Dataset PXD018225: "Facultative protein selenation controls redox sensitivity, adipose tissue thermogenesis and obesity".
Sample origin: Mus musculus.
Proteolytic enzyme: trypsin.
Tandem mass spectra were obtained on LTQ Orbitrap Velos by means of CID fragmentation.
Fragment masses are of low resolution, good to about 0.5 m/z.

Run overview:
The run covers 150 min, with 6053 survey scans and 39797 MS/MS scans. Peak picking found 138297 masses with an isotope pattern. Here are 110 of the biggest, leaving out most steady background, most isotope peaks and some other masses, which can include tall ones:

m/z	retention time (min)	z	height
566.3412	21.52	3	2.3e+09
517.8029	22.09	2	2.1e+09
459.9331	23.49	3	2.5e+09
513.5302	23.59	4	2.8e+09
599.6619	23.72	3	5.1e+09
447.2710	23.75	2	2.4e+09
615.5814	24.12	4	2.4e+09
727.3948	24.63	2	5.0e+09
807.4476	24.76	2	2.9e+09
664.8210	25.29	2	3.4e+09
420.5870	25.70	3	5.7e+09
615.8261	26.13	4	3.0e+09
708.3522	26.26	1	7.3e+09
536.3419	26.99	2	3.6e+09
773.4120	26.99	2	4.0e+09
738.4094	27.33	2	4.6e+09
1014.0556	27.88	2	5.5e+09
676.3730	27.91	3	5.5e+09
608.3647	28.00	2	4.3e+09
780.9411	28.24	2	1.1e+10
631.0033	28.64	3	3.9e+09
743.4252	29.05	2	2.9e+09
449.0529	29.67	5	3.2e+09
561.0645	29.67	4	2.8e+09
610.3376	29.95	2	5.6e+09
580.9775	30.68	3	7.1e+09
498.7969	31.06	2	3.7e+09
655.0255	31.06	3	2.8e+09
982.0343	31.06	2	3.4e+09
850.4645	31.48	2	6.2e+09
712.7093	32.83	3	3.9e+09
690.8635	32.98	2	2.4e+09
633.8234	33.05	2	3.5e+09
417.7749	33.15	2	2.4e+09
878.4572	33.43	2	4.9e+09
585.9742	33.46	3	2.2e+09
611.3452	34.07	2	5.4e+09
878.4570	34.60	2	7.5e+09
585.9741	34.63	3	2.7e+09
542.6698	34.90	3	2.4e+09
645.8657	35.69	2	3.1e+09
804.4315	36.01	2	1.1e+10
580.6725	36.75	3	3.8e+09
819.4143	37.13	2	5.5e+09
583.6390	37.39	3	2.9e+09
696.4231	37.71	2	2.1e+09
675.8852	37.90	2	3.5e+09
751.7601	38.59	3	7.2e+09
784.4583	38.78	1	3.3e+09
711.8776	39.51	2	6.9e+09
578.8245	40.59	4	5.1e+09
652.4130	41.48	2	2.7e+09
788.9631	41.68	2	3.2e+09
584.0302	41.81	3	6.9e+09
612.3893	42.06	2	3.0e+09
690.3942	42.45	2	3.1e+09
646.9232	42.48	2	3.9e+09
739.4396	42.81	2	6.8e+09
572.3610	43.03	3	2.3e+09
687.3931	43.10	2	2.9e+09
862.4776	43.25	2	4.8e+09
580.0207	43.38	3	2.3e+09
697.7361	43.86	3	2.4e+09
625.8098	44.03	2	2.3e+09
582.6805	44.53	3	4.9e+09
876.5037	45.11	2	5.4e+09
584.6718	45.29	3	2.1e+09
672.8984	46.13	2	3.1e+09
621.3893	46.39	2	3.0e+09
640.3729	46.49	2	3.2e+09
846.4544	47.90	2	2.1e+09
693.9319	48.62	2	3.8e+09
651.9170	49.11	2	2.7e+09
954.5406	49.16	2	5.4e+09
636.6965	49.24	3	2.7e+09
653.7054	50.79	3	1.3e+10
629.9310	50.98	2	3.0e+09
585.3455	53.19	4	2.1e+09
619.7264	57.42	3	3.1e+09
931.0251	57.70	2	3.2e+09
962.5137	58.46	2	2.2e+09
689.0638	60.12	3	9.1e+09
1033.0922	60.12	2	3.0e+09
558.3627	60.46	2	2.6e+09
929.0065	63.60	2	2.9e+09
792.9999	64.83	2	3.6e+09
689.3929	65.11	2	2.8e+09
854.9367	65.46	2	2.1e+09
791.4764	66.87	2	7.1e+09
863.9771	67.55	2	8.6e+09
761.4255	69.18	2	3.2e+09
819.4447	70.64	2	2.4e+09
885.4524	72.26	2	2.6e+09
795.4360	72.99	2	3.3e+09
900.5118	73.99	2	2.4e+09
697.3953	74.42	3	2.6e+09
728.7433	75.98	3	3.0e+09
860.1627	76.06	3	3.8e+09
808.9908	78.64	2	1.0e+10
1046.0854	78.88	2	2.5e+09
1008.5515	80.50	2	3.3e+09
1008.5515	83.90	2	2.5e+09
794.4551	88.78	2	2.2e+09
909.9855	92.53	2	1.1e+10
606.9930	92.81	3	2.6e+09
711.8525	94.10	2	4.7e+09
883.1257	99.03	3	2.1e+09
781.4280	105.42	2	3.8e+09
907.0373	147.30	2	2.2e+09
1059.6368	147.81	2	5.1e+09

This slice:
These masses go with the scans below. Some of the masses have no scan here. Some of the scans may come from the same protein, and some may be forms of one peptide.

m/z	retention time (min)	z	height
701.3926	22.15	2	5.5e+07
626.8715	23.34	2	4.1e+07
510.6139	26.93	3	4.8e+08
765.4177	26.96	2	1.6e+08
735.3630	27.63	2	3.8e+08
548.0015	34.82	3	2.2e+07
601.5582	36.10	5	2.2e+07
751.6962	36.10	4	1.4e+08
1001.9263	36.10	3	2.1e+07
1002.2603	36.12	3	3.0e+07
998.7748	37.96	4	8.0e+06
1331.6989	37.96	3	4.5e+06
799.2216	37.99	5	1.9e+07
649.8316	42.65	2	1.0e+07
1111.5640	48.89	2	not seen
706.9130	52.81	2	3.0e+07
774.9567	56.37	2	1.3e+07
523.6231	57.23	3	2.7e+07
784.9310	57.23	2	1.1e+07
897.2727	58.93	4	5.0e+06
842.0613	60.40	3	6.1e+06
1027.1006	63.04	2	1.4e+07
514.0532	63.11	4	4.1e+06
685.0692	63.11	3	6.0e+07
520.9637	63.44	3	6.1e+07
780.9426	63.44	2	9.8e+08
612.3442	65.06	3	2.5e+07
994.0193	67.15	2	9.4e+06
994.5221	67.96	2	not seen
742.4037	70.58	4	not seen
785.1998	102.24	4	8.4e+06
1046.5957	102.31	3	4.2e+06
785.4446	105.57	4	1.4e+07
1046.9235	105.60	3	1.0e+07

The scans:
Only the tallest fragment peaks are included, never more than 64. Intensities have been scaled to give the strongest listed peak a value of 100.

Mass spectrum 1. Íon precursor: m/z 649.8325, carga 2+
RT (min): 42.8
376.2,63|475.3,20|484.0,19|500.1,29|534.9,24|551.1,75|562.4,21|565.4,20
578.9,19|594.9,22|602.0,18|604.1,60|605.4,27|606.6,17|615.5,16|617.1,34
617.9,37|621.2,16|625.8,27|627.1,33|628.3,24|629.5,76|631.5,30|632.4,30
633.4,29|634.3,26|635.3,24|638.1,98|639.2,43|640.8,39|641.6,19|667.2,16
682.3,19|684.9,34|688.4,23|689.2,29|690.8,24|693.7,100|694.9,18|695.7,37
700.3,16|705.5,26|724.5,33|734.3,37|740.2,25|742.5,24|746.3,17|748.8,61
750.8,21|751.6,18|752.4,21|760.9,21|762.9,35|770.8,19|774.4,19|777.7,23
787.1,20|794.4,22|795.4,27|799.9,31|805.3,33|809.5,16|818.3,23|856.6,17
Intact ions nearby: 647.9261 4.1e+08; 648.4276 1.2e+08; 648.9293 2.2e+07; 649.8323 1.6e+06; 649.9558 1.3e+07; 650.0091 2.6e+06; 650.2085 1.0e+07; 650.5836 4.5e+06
Putative peptide: unassigned

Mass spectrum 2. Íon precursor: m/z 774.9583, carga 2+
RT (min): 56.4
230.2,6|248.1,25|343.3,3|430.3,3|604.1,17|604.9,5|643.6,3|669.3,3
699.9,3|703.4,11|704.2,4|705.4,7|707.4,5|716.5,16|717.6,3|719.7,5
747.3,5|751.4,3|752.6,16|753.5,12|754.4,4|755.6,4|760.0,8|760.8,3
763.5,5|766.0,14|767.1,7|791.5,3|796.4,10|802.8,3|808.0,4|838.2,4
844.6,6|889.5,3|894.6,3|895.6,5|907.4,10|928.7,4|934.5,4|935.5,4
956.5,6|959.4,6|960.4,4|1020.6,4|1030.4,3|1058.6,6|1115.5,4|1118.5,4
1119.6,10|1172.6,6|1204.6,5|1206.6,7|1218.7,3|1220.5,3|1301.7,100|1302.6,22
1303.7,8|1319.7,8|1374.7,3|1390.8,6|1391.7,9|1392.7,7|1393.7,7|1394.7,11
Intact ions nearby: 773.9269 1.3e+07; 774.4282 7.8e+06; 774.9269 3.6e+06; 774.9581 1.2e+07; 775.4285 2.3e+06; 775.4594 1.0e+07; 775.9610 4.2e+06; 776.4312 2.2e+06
Putative peptide: (tmt)-FSENTVIVGVVR
Posterior probability: 75%
Source protein: High affinity cAMP-specific and IBMX-insensitive 3',5'-cyclic phosphodiesterase 8A (Pde8a, O88502), if the peptide is right
Labelled peaks: 430.3: y4; 956.5: y9; 1172.6: y11; 707.4: b4; 907.4: b6; 1020.6: b7; 1119.6: b8; 1374.7: b11; 791.5: b5-NH3; 889.5: b6-H2O; 766.0: precursor-H2O^2+

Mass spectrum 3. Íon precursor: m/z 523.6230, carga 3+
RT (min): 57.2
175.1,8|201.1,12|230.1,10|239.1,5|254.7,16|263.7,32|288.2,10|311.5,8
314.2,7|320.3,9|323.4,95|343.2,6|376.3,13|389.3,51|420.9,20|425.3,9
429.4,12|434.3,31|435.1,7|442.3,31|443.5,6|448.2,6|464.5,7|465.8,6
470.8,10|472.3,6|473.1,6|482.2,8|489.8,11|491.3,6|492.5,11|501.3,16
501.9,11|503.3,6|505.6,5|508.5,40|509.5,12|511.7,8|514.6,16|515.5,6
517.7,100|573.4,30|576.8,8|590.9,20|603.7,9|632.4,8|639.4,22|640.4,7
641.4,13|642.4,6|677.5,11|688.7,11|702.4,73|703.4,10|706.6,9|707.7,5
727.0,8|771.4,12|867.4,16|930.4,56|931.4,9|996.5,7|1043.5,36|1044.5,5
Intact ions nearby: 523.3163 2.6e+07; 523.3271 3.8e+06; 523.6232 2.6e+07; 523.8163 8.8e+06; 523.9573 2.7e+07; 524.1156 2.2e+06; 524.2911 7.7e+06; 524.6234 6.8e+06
Putative peptide: (tmt)-LVMEC(nem)IHTLR
Posterior probability: 99%
Source protein: D-aspartate oxidase (Ddo, Q922Z0)
Labelled peaks: 175.1: y1; 288.2: y2; 389.3: y3; 263.7: y4^2+; 639.4: y5; 320.3: y5^2+; 867.4: y6; 434.3: y6^2+; 996.5: y7; 343.2: b1; 442.3: b2; 573.4: b3; 702.4: b4; 930.4: b5; 465.8: b5^2+; 1043.5: b6; 590.9: b7^2+; 641.4: b8^2+; 489.8: y7-H2O^2+; 632.4: b8-H2O^2+; 425.3: y6-H2O^2+ or b2-NH3; 517.7: precursor-H2O^3+; 443.5: b2 isotope; 640.4: y5 isotope; 703.4: b4 isotope; 931.4: b5 isotope; 1044.5: b6 isotope

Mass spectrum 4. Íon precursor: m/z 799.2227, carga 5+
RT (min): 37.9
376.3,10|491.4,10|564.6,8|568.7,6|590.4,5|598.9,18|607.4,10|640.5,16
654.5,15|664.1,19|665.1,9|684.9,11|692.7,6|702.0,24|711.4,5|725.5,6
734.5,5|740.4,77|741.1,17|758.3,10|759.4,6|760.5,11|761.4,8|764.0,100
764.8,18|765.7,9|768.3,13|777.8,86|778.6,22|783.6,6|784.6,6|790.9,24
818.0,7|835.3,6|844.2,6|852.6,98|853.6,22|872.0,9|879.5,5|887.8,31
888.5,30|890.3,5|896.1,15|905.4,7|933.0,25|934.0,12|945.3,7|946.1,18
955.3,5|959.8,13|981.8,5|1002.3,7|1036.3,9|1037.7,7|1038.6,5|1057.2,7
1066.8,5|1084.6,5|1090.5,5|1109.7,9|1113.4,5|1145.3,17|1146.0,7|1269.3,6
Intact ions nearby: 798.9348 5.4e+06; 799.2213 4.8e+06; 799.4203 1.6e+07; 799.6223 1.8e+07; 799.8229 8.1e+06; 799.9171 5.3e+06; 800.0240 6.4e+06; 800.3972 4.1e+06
Putative peptide: (tmt)-TEEGLQGHDHK(tmt)EVALDAPSPDRTPEVSFDK(tmt)
Posterior probability: 99%
Source protein: Complex I intermediate-associated protein 30, mitochondrial (Ndufaf1, Q9CWX2)
Labelled peaks: 376.3: y1; 491.4: y2; 725.5: y4; 654.5: y9^2+; 760.5: y11^2+; 852.6: y13^2+; 1002.3: y16^2+; 1037.7: y17^2+; 768.3: y19^3+; 933.0: y21^3+; 598.9: b9^2+; 702.0: b15^3+; 1109.7: b16^2+; 740.4: b16^3+; 1145.3: b17^2+; 764.0: b17^3+; 896.1: b21^3+

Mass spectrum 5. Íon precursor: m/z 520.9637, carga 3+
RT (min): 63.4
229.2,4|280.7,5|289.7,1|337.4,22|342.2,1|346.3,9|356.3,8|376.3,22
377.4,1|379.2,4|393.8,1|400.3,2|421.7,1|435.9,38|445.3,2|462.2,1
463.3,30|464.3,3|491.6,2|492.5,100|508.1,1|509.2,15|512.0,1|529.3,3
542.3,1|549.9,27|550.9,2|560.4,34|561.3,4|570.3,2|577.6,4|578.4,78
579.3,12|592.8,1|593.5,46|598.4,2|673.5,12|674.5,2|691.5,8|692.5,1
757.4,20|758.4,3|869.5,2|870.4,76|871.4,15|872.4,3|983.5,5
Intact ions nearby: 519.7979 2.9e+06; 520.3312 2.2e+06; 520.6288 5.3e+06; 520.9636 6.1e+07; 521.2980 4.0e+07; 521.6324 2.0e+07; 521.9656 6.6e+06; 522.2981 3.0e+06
Putative peptide: (tmt)-AVEC(nem)LLDSK(tmt)
Posterior probability: 99%
Source protein: Translocation protein SEC62 (Sec62, Q8BU14)
Labelled peaks: 376.3: y1; 463.3: y2; 578.4: y3; 691.5: y4; 346.3: y4^2+; 400.3: b2; 529.3: b3; 757.4: b4; 379.2: b4^2+; 870.4: b5; 435.9: b5^2+; 983.5: b6; 492.5: b6^2+; 549.9: b7^2+; 593.5: b8^2+; 445.3: y2-H2O; 560.4: y3-H2O; 673.5: y4-H2O; 337.4: y4-H2O^2+; 377.4: y1 isotope; 464.3: y2 isotope; 579.3: y3 isotope; 674.5: y4-H2O isotope; 692.5: y4 isotope; 758.4: b4 isotope; 871.4: b5 isotope

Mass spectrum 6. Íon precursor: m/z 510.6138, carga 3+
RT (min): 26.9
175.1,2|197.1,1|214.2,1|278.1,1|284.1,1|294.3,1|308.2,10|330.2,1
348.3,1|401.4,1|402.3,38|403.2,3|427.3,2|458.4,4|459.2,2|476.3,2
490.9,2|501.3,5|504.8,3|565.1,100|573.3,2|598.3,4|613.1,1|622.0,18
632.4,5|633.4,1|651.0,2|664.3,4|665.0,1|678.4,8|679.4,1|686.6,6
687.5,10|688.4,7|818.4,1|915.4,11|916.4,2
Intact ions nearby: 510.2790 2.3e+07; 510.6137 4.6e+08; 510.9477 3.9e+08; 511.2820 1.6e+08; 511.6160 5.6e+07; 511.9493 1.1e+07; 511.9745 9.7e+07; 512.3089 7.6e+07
Putative peptide: (tmt)-GDGRPWMVNIR
Posterior probability: 99%
Source protein: Complex I intermediate-associated protein 30, mitochondrial (Ndufaf1, Q9CWX2)
Labelled peaks: 175.1: y1; 402.3: y3; 501.3: y4; 632.4: y5; 915.4: y7; 458.4: y7^2+; 622.0: b9^2+; 678.4: b10^2+; 598.3: b4-NH3; 308.2: b4^2+ or y5-NH3^2+; 565.1: y9^2+ or b8^2+; 504.8: precursor-H2O^3+; 403.2: y3 isotope; 633.4: y5 isotope; 916.4: y7 isotope

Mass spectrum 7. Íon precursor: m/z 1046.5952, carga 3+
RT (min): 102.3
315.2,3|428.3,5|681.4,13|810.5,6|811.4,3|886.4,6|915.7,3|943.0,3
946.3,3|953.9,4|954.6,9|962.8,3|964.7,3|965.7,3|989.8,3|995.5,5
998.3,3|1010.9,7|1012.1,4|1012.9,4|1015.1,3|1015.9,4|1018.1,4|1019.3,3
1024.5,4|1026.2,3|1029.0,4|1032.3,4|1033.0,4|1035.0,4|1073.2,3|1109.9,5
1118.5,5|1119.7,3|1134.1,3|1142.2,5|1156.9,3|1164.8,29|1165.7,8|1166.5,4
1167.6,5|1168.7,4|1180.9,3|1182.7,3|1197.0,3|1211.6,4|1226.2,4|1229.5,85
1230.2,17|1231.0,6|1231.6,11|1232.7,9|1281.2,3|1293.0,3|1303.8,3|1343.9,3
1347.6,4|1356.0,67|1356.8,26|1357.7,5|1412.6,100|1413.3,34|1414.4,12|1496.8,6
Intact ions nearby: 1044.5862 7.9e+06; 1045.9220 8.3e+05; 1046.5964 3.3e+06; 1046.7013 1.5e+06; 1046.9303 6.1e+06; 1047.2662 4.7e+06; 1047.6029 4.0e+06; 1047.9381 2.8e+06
Putative peptide: (tmt)-ATFLQISQIPQENSAIK(tmt)EPGVLPAQ
Posterior probability: 90%
Source protein: 1-acyl-sn-glycerol-3-phosphate acyltransferase beta (Agpat2, Q8K3K7)
Labelled peaks: 315.2: y3; 428.3: y4; 681.4: y7; 810.5: y8; 1167.6: y9; 953.9: y16^2+; 1118.5: b8; 1231.6: b9; 1164.8: b17^2+; 1229.5: b18^2+; 1356.0: b21^2+; 1412.6: b22^2+; 811.4: y8 isotope; 1119.7: b8 isotope; 1168.7: y9 isotope; 1232.7: b9 isotope

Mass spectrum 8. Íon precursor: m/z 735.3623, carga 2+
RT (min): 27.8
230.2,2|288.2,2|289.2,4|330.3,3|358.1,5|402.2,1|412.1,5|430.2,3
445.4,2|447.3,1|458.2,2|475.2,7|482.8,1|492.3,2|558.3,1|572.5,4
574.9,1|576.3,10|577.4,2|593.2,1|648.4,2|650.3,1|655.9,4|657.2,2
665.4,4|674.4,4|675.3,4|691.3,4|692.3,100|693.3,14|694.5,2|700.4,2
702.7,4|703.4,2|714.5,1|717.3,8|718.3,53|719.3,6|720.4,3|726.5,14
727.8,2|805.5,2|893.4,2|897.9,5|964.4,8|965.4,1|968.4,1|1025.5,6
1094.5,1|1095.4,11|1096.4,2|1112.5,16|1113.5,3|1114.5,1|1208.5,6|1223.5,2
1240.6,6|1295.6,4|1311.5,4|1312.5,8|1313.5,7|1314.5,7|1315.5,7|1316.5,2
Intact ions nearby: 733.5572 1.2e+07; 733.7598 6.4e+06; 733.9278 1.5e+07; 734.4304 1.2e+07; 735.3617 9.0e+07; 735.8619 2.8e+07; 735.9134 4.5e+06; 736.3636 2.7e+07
Putative peptide: (tmt)-QSGYC(nem)AMISR
Posterior probability: 99%
Source protein: Complex I intermediate-associated protein 30, mitochondrial (Ndufaf1, Q9CWX2)
Labelled peaks: 289.2: y5^2+; 1025.5: y8; 1112.5: y9; 665.4: b4; 893.4: b5; 964.4: b6; 1095.4: b7; 1208.5: b8; 1295.6: b9; 648.4: b4-NH3; 330.3: a1; 726.5: precursor-H2O^2+; 965.4: b6 isotope; 1096.4: b7 isotope; 1113.5: y9 isotope

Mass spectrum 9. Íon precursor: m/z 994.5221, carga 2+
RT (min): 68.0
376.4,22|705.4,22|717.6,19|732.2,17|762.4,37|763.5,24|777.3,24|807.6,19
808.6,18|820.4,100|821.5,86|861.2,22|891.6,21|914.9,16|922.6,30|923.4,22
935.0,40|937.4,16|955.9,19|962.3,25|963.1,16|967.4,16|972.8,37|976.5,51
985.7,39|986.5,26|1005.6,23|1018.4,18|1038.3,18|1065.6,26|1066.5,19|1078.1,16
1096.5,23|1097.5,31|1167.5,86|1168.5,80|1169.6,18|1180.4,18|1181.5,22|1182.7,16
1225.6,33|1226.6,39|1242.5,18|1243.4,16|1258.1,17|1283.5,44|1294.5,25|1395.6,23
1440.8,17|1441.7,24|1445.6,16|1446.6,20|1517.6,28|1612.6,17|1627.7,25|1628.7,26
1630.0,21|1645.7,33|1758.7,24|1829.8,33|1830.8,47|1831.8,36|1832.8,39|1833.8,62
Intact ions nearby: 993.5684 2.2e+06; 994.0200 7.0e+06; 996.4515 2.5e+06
Putative peptide: (tmt)-IQAYDYLEC(nem)SAK(tmt) at M+1
Posterior probability: 99%
Source protein: Rho-related GTP-binding protein RhoB (Rhob, P62746)
Labelled peaks: 376.4: y1; 762.4: y4; 891.6: y5; 1167.5: y7; 1445.6: y9; 705.4: b4; 820.4: b5; 1096.5: b7; 1225.6: b8; 1627.7: y11-NH3; 1628.7: y11-NH3 isotope

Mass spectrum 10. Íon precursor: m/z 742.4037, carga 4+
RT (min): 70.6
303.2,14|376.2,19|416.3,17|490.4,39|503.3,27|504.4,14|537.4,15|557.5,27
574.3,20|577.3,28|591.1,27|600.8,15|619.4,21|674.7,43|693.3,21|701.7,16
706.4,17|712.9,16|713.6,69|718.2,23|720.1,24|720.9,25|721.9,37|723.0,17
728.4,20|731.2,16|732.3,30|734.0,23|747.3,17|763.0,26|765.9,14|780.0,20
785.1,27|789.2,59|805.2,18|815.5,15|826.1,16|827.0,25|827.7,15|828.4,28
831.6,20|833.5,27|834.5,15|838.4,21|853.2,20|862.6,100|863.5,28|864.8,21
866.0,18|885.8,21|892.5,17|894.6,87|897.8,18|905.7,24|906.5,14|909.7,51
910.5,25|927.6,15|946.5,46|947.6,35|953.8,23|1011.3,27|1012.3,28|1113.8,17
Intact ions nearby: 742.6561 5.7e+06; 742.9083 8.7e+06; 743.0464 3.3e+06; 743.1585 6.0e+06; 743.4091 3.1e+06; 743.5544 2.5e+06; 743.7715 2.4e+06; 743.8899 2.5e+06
Putative peptide: (tmt)-C(nem)VFELPAEN(deam)AK(tmt)PHDVEINK(tmt)
Posterior probability: 80%
Source protein: Vesicle-associated membrane protein-associated protein B (Vapb, Q9QY76), if the peptide is right
Labelled peaks: 376.2: y1; 490.4: y2; 732.3: y4; 831.6: y5; 591.1: y8^2+; 805.2: y10^2+; 862.6: y11^2+; 833.5: b4; 789.2: b16^3+; 815.5: b4-H2O; 674.7: y14^3+ or b13^3+; 946.5: y6 or b5; 1011.3: y14^2+ or b13^2+; 834.5: b4 isotope

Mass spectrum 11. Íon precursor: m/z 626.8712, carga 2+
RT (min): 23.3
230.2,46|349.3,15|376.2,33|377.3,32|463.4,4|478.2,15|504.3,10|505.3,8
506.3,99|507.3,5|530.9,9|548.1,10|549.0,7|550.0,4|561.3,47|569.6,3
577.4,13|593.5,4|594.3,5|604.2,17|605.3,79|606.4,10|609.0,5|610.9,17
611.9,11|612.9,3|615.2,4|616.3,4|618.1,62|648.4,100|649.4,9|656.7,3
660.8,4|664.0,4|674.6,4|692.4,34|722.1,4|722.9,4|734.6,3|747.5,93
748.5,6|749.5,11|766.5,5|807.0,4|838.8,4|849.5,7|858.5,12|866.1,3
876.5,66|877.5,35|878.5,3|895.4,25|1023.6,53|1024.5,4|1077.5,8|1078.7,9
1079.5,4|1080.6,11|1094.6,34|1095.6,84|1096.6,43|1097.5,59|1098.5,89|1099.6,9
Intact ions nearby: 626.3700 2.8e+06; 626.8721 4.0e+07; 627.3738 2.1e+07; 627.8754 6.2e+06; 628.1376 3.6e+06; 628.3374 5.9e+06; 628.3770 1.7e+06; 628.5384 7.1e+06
Putative peptide: (tmt)-FEVSGQK(tmt)
Posterior probability: 99%
Source protein: 1-acyl-sn-glycerol-3-phosphate acyltransferase beta (Agpat2, Q8K3K7)
Labelled peaks: 376.2: y1; 504.3: y2; 561.3: y3; 648.4: y4; 747.5: y5; 876.5: y6; 506.3: b2; 605.3: b3; 692.4: b4; 749.5: b5; 858.5: y6-H2O; 349.3: a1; 478.2: a2; 577.4: a3; 849.5: a6; 618.1: precursor-H2O^2+; 507.3: b2 isotope; 606.4: b3 isotope; 649.4: y4 isotope; 748.5: y5 isotope

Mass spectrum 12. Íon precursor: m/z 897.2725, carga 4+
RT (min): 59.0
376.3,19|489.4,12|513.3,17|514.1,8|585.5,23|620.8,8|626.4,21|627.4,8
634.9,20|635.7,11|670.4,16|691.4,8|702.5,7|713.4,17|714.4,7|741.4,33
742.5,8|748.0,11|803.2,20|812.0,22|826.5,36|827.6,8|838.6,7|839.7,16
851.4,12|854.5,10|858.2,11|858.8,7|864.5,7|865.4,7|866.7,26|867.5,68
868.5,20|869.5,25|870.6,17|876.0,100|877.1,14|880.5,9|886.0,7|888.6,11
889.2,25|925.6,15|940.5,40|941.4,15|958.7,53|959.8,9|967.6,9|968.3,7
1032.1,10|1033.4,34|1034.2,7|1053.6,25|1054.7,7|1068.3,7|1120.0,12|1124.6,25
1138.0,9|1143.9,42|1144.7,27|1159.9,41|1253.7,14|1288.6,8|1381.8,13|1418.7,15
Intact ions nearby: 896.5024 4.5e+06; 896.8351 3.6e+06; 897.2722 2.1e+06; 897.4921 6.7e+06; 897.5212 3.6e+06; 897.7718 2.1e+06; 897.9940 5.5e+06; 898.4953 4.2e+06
Putative peptide: (tmt)-GPLTDVK(tmt)VPSAESGGGLQSSAVK(tmt)EDLK(tmt)
Posterior probability: 99%
Source protein: MICOS complex subunit Mic25 (Chchd6, Q91VN4)
Labelled peaks: 376.3: y1; 489.4: y2; 838.6: y11^2+; 867.5: y12^2+; 967.6: y15^2+; 1032.1: y16^2+; 741.4: y18^3+; 1159.9: y19^2+; 925.6: y21^3+; 713.4: b5; 585.5: b7^2+; 634.9: b8^2+; 1120.0: b19^2+; 1033.4: b25^3+; 958.7: y22^3+ or y15-H2O^2+; 714.4: b5 isotope

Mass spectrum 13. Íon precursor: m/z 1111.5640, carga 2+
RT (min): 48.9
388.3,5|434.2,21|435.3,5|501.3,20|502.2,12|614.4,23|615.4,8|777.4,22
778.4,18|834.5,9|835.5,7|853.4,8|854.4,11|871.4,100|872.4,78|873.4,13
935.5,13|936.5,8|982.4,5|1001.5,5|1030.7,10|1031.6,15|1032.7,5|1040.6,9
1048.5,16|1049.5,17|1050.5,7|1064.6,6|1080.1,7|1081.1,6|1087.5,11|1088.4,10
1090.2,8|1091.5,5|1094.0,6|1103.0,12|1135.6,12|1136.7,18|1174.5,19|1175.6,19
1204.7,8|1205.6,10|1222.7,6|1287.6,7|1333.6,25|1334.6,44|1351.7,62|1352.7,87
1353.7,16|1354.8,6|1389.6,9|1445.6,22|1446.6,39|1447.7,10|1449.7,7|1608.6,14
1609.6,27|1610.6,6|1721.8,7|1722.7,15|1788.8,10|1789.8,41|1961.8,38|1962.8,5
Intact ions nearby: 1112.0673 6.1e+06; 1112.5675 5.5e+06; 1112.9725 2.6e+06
Putative peptide: (tmt)-SALLYGTLSSEPPQDGDSR
Posterior probability: 99%
Source protein: Complex I intermediate-associated protein 30, mitochondrial (Ndufaf1, Q9CWX2)
Labelled peaks: 434.2: y4; 871.4: y8; 1087.5: y10; 1174.5: y11; 1287.6: y12; 1445.6: y14; 1608.6: y15; 1721.8: y16; 388.3: b2; 501.3: b3; 614.4: b4; 777.4: b5; 834.5: b6; 935.5: b7; 1048.5: b8; 1135.6: b9; 1222.7: b10; 1351.7: b11; 1788.8: b15; 853.4: y8-H2O; 854.4: y8-NH3; 982.4: y9-H2O; 1030.7: b8-H2O; 1031.6: b8-NH3; 1204.7: b10-H2O; 1333.6: b11-H2O; 435.3: y4 isotope; 615.4: b4 isotope; 936.5: b7 isotope; 1032.7: b8-NH3 isotope

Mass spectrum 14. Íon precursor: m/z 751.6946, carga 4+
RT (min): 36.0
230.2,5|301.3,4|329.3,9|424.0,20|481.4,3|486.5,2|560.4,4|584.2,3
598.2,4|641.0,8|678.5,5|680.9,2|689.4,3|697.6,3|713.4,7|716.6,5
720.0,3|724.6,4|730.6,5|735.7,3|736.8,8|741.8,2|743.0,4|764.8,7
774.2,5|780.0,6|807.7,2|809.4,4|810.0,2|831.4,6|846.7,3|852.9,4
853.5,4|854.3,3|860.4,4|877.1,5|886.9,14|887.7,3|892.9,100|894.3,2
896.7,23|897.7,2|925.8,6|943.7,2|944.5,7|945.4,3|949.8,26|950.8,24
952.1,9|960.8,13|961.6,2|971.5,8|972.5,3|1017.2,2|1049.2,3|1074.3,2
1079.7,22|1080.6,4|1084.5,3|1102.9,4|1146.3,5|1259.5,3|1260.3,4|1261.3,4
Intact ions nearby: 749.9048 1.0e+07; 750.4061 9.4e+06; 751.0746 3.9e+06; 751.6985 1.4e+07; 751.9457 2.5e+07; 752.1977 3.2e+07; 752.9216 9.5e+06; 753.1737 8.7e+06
Putative peptide: (tmt)-VPSAESGGGLQSSAVK(tmt)EDLK(tmt)K(tmt)
Posterior probability: 99%
Source protein: MICOS complex subunit Mic25 (Chchd6, Q91VN4)
Labelled peaks: 846.7: y3; 424.0: y3^2+; 896.7: y10^2+; 960.8: y11^2+; 641.0: y11^3+; 1017.2: y12^2+; 1074.3: y14^2+; 1102.9: y15^2+; 1146.3: y16^2+; 892.9: y20^3+; 329.3: b1; 584.2: b4; 713.4: b5; 971.5: b9; 1084.5: b10; 1079.7: b18^2+; 301.3: a1; 886.9: y20-H2O^3+ or y20-NH3^3+; 972.5: b9 isotope

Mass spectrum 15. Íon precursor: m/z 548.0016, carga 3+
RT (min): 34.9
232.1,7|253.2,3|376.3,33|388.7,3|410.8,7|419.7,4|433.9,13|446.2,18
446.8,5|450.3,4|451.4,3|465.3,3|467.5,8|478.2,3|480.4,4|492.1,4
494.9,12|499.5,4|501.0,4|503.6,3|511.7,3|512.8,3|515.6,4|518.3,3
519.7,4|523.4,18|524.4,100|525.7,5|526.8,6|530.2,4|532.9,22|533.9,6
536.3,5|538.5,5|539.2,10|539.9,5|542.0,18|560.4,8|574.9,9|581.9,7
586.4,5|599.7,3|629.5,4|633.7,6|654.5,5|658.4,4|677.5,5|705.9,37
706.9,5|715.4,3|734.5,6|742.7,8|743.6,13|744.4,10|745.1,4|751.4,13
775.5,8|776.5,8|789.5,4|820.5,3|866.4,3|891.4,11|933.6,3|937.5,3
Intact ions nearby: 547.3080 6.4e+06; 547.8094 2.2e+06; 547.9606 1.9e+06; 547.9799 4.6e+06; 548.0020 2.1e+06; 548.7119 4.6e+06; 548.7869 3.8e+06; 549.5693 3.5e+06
Putative peptide: (tmt)-TPHRVAFVEK(tmt)
Posterior probability: 60%
Source protein: Exocyst complex component 2 (Exoc2, Q9D4H1), if the peptide is right
Labelled peaks: 376.3: y1; 751.4: y4; 539.2: y7^2+; 820.5: b5; 410.8: b5^2+; 891.4: b6; 446.2: b6^2+; 586.4: y3-H2O; 560.4: b8-H2O^2+; 542.0: precursor-H2O^3+

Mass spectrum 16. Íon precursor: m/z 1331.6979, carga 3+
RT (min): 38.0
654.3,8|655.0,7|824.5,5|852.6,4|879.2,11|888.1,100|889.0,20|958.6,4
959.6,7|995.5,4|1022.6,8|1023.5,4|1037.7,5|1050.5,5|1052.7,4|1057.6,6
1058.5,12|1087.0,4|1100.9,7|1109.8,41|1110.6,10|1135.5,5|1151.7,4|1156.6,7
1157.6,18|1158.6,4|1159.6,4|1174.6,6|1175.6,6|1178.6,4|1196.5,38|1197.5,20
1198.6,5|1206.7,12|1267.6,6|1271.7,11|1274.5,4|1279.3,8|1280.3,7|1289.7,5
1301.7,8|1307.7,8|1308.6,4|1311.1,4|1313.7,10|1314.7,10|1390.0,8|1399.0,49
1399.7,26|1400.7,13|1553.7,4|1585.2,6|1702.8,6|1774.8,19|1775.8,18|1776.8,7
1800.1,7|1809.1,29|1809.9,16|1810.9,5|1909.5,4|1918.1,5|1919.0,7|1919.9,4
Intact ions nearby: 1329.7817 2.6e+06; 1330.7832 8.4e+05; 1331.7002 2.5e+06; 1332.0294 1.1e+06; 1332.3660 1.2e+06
Putative peptide: (tmt)-TEEGLQGHDHK(tmt)EVALDAPSPDRTPEVSFDK(tmt) at M+1
Posterior probability: 90%
Source protein: Complex I intermediate-associated protein 30, mitochondrial (Ndufaf1, Q9CWX2)
Labelled peaks: 824.5: y5; 1050.5: y7; 1307.7: y9; 654.3: y9^2+; 852.6: y13^2+; 1774.8: y14; 888.1: y14^2+; 1037.7: y17^2+; 1087.0: y18^2+; 1399.0: y21^2+; 1196.5: b9; 1919.0: b13; 995.5: b14^2+; 1109.8: b16^2+; 1809.1: b29^2+; 1289.7: y9-H2O; 1197.5: b9 isotope; 1308.6: y9 isotope; 1775.8: y14 isotope; 1919.9: b13 isotope

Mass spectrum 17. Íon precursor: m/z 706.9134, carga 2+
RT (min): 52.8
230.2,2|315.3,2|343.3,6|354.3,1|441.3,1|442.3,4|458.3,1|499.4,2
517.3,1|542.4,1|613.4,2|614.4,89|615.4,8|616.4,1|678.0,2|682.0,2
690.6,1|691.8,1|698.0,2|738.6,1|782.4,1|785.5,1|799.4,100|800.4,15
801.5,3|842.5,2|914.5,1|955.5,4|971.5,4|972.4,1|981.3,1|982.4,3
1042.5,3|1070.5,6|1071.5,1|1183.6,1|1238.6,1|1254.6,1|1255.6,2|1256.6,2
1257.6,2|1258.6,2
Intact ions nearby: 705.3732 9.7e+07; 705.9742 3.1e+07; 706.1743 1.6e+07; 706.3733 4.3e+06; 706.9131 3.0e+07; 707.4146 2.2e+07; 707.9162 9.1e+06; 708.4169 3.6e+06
Putative peptide: (tmt)-LVGDPMISPVR
Posterior probability: 99%
Source protein: D-aspartate oxidase (Ddo, Q922Z0)
Labelled peaks: 458.3: y4; 799.4: y7; 971.5: y9; 1070.5: y10; 343.3: b1; 442.3: b2; 614.4: b4; 842.5: b6; 955.5: b7; 1042.5: b8; 698.0: precursor-H2O^2+; 615.4: b4 isotope; 800.4: y7 isotope; 972.4: y9 isotope; 1071.5: y10 isotope

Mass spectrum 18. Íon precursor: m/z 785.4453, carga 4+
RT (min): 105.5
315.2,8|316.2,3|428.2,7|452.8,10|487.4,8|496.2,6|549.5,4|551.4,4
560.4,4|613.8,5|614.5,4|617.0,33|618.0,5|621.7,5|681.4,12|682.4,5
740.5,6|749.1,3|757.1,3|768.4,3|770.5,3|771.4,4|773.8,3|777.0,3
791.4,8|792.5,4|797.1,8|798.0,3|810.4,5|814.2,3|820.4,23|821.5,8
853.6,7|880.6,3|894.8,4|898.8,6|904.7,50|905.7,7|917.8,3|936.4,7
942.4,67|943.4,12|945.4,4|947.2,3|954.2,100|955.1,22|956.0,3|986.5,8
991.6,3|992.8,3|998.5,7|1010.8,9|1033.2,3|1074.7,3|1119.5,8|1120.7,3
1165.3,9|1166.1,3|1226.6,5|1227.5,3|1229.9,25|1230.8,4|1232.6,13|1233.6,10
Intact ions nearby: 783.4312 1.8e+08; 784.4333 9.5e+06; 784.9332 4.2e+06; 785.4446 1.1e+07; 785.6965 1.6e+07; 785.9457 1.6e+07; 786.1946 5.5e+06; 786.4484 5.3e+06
Relative to scan 7, the neutral mass is about 0.99 Da heavier. Shared peaks include scan 7's b17^2+, b18^2+, y3, y4, y7, y8 and y16^2+.
Putative peptide: (tmt)-ATFLQ(deam)ISQIPQENSAIK(tmt)EPGVLPAQ
Posterior probability: 95%
Source protein: 1-acyl-sn-glycerol-3-phosphate acyltransferase beta (Agpat2, Q8K3K7)
Labelled peaks: 315.2: y3; 428.2: y4; 681.4: y7; 810.4: y8; 777.0: y13^2+; 954.2: y16^2+; 1010.8: y17^2+; 1074.7: y18^2+; 791.4: b5; 452.8: b6^2+; 991.6: b7; 1119.5: b8; 1232.6: b9; 617.0: b9^2+; 986.5: b16^2+; 1165.3: b17^2+; 1229.9: b18^2+; 682.4: y7 isotope; 1120.7: b8 isotope; 1233.6: b9 isotope

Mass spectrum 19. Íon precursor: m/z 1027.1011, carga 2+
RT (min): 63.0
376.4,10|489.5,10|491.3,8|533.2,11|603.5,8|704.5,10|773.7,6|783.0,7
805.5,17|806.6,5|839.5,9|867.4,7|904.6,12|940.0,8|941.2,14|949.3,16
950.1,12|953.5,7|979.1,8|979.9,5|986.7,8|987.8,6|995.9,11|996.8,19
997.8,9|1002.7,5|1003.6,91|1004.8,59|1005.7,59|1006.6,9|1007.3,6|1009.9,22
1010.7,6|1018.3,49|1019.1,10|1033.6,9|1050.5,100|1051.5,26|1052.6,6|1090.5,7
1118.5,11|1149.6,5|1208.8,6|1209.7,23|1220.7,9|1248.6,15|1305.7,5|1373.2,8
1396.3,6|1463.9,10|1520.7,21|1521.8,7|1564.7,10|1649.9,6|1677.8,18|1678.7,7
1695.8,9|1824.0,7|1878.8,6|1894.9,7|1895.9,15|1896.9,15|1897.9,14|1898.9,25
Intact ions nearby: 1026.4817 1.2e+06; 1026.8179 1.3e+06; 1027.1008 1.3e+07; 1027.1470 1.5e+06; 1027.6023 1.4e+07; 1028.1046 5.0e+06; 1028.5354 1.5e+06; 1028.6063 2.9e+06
Putative peptide: (tmt)-FRGPFTDVVTTNLK(tmt)
Posterior probability: 99%
Source protein: Vesicle-associated membrane protein-associated protein B (Vapb, Q9QY76)
Labelled peaks: 376.4: y1; 489.5: y2; 603.5: y3; 704.5: y4; 805.5: y5; 904.6: y6; 1003.6: y7; 1118.5: y8; 1463.9: y11; 1520.7: y12; 533.2: b2; 1050.5: b7; 1149.6: b8; 1248.6: b9; 1564.7: b12; 783.0: b12^2+; 1677.8: b13; 986.7: y7-NH3; 1033.6: b7-NH3; 1220.7: a9; 1649.9: a13; 1018.3: precursor-H2O^2+; 987.8: y7-NH3 isotope; 1004.8: y7 isotope; 1051.5: b7 isotope; 1521.8: y12 isotope; 1678.7: b13 isotope

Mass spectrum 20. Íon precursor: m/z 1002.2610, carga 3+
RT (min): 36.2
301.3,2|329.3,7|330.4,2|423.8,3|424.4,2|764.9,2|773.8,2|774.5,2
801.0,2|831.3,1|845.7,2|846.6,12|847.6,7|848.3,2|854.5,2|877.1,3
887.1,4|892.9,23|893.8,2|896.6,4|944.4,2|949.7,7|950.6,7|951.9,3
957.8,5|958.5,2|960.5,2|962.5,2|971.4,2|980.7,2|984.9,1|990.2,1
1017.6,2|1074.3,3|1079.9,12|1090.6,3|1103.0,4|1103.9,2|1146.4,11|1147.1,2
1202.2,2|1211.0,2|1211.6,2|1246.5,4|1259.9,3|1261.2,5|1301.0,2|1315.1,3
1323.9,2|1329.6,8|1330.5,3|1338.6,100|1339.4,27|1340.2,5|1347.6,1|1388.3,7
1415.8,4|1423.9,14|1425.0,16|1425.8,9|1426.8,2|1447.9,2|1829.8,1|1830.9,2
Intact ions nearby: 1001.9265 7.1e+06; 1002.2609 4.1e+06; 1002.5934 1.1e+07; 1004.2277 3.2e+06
Putative peptide: (tmt)-VPSAESGGGLQSSAVK(tmt)EDLK(tmt)K(tmt) at M+1
Posterior probability: 98%
Source protein: MICOS complex subunit Mic25 (Chchd6, Q91VN4)
Labelled peaks: 846.6: y3; 423.8: y3^2+; 1090.6: y5; 1447.9: y6; 1017.6: y12^2+; 1074.3: y14^2+; 1103.0: y15^2+; 1146.4: y16^2+; 1211.0: y17^2+; 1246.5: y18^2+; 1338.6: y20^2+; 892.9: y20^3+; 329.3: b1; 971.4: b9; 957.8: b16^2+; 1079.9: b18^2+; 1315.1: b20^2+; 877.1: b20^3+; 1329.6: y20-H2O^2+ or y20-NH3^2+; 847.6: y3 isotope

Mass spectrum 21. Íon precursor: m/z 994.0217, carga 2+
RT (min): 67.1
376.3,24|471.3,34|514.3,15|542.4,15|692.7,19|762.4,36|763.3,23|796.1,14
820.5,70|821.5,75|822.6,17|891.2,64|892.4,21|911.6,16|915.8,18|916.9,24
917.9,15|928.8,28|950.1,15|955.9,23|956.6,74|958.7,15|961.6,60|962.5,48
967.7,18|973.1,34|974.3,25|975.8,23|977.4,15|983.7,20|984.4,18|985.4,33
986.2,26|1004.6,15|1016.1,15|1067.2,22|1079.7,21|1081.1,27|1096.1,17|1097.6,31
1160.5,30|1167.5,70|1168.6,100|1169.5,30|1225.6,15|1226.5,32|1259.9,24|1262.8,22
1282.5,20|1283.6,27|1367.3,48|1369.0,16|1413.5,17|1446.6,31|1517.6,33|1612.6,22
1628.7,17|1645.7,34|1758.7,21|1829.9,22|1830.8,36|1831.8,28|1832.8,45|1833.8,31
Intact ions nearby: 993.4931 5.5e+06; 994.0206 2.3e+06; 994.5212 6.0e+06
Putative peptide: (tmt)-IQAYDYLEC(nem)SAK(tmt)
Posterior probability: 99%
Source protein: Rho-related GTP-binding protein RhoB (Rhob, P62746)
Labelled peaks: 376.3: y1; 762.4: y4; 891.2: y5; 1004.6: y6; 1167.5: y7; 1282.5: y8; 471.3: b2; 542.4: b3; 820.5: b5; 1225.6: b8; 514.3: a3; 985.4: precursor-H2O^2+; 763.3: y4 isotope

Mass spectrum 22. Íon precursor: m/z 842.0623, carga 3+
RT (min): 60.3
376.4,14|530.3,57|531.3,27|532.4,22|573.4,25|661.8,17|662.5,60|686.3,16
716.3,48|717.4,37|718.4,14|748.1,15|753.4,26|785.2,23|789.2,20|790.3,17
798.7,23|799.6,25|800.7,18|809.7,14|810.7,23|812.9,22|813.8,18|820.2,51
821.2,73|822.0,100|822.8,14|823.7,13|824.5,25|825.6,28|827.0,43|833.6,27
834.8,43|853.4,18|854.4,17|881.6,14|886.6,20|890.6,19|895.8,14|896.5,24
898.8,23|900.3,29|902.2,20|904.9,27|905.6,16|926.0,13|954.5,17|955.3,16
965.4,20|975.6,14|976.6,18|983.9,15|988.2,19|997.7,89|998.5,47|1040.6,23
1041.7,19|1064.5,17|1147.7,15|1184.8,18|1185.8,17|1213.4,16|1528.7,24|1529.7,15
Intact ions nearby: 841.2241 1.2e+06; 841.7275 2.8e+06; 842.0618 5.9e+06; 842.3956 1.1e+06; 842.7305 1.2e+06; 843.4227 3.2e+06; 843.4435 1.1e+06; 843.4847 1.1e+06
Putative peptide: (tmt)-C(nem)DLVNYSYGEATHWPNSGR at M+1
Posterior probability: 75%
Lower-ranked matches: (tmt)-C(nem)DLVN(deam)YSYGEATHWPNSGR - 5%
The 1 Da shift has two readings: isotope or deamidation.
Source protein: Tripeptidyl-peptidase 2 (Tpp2, Q64514), if the peptide is right
Labelled peaks for the leading candidate: 530.3: y5; 716.3: y6; 853.4: y7; 954.5: y8; 812.9: y14^2+; 573.4: b2; 686.3: b3; 904.9: b13^2+; 997.7: b14^2+; 827.0: b12-H2O^2+; 785.2: b11^2+ or b4; 531.3: y5 isotope

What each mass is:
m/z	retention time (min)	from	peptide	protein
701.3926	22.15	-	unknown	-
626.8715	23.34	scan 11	(tmt)-FEVSGQK(tmt)	Agpat2
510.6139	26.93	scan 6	(tmt)-GDGRPWMVNIR	Ndufaf1
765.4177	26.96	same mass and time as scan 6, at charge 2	(tmt)-GDGRPWMVNIR	Ndufaf1
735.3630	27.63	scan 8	(tmt)-QSGYC(nem)AMISR	Ndufaf1
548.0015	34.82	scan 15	(tmt)-TPHRVAFVEK(tmt) (uncertain)	Exoc2, if the peptide is right
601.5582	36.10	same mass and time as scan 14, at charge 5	(tmt)-VPSAESGGGLQSSAVK(tmt)EDLK(tmt)K(tmt)	Chchd6
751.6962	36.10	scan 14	(tmt)-VPSAESGGGLQSSAVK(tmt)EDLK(tmt)K(tmt)	Chchd6
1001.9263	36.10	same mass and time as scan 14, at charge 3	(tmt)-VPSAESGGGLQSSAVK(tmt)EDLK(tmt)K(tmt)	Chchd6
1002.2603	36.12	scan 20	(tmt)-VPSAESGGGLQSSAVK(tmt)EDLK(tmt)K(tmt) at M+1	Chchd6
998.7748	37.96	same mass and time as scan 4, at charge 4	(tmt)-TEEGLQGHDHK(tmt)EVALDAPSPDRTPEVSFDK(tmt)	Ndufaf1
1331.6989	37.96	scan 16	(tmt)-TEEGLQGHDHK(tmt)EVALDAPSPDRTPEVSFDK(tmt) at M+1	Ndufaf1
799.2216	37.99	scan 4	(tmt)-TEEGLQGHDHK(tmt)EVALDAPSPDRTPEVSFDK(tmt)	Ndufaf1
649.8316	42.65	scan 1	unknown	-
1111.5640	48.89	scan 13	(tmt)-SALLYGTLSSEPPQDGDSR	Ndufaf1
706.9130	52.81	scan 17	(tmt)-LVGDPMISPVR	Ddo
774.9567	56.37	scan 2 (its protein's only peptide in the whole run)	(tmt)-FSENTVIVGVVR (uncertain)	Pde8a, if the peptide is right (rests on one peptide)
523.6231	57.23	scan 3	(tmt)-LVMEC(nem)IHTLR	Ddo
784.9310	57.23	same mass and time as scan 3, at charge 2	(tmt)-LVMEC(nem)IHTLR	Ddo
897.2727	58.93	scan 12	(tmt)-GPLTDVK(tmt)VPSAESGGGLQSSAVK(tmt)EDLK(tmt)	Chchd6
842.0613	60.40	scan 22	(tmt)-C(nem)DLVNYSYGEATHWPNSGR at M+1 (uncertain)	Tpp2, if the peptide is right
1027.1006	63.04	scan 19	(tmt)-FRGPFTDVVTTNLK(tmt)	Vapb
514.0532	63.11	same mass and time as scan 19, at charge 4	(tmt)-FRGPFTDVVTTNLK(tmt)	Vapb
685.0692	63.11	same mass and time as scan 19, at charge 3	(tmt)-FRGPFTDVVTTNLK(tmt)	Vapb
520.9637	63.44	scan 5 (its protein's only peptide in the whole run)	(tmt)-AVEC(nem)LLDSK(tmt)	Sec62 (rests on one peptide)
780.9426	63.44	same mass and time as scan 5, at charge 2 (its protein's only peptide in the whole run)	(tmt)-AVEC(nem)LLDSK(tmt)	Sec62 (rests on one peptide)
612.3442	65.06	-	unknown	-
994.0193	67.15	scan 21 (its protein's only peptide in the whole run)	(tmt)-IQAYDYLEC(nem)SAK(tmt)	Rhob (rests on one peptide)
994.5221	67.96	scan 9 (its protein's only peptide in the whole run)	(tmt)-IQAYDYLEC(nem)SAK(tmt) at M+1	Rhob (rests on one peptide)
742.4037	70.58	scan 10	(tmt)-C(nem)VFELPAEN(deam)AK(tmt)PHDVEINK(tmt) (uncertain)	Vapb, if the peptide is right
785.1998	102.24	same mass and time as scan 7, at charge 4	(tmt)-ATFLQISQIPQENSAIK(tmt)EPGVLPAQ	Agpat2
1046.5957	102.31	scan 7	(tmt)-ATFLQISQIPQENSAIK(tmt)EPGVLPAQ	Agpat2
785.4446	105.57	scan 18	(tmt)-ATFLQ(deam)ISQIPQENSAIK(tmt)EPGVLPAQ	Agpat2
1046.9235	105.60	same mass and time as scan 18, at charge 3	(tmt)-ATFLQ(deam)ISQIPQENSAIK(tmt)EPGVLPAQ	Agpat2

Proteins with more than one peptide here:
- Scans 3 and 17: 2 peptides of D-aspartate oxidase (Ddo, Q922Z0). These scans cover residues 190-200 and 324-333 of its 341 residues.
- Scans 4, 6, 8, 13 and 16: 4 peptides of Complex I intermediate-associated protein 30, mitochondrial (Ndufaf1, Q9CWX2). These scans cover residues 56-85, 161-189 and 215-225 of its 328 residues.
- Scans 7, 11 and 18: 2 peptides of 1-acyl-sn-glycerol-3-phosphate acyltransferase beta (Agpat2, Q8K3K7). These scans cover residues 78-84 and 254-278 of its 278 residues.
- Scans 12, 14 and 20: 2 peptides of MICOS complex subunit Mic25 (Chchd6, Q91VN4). These scans cover residues 100-127 of its 273 residues.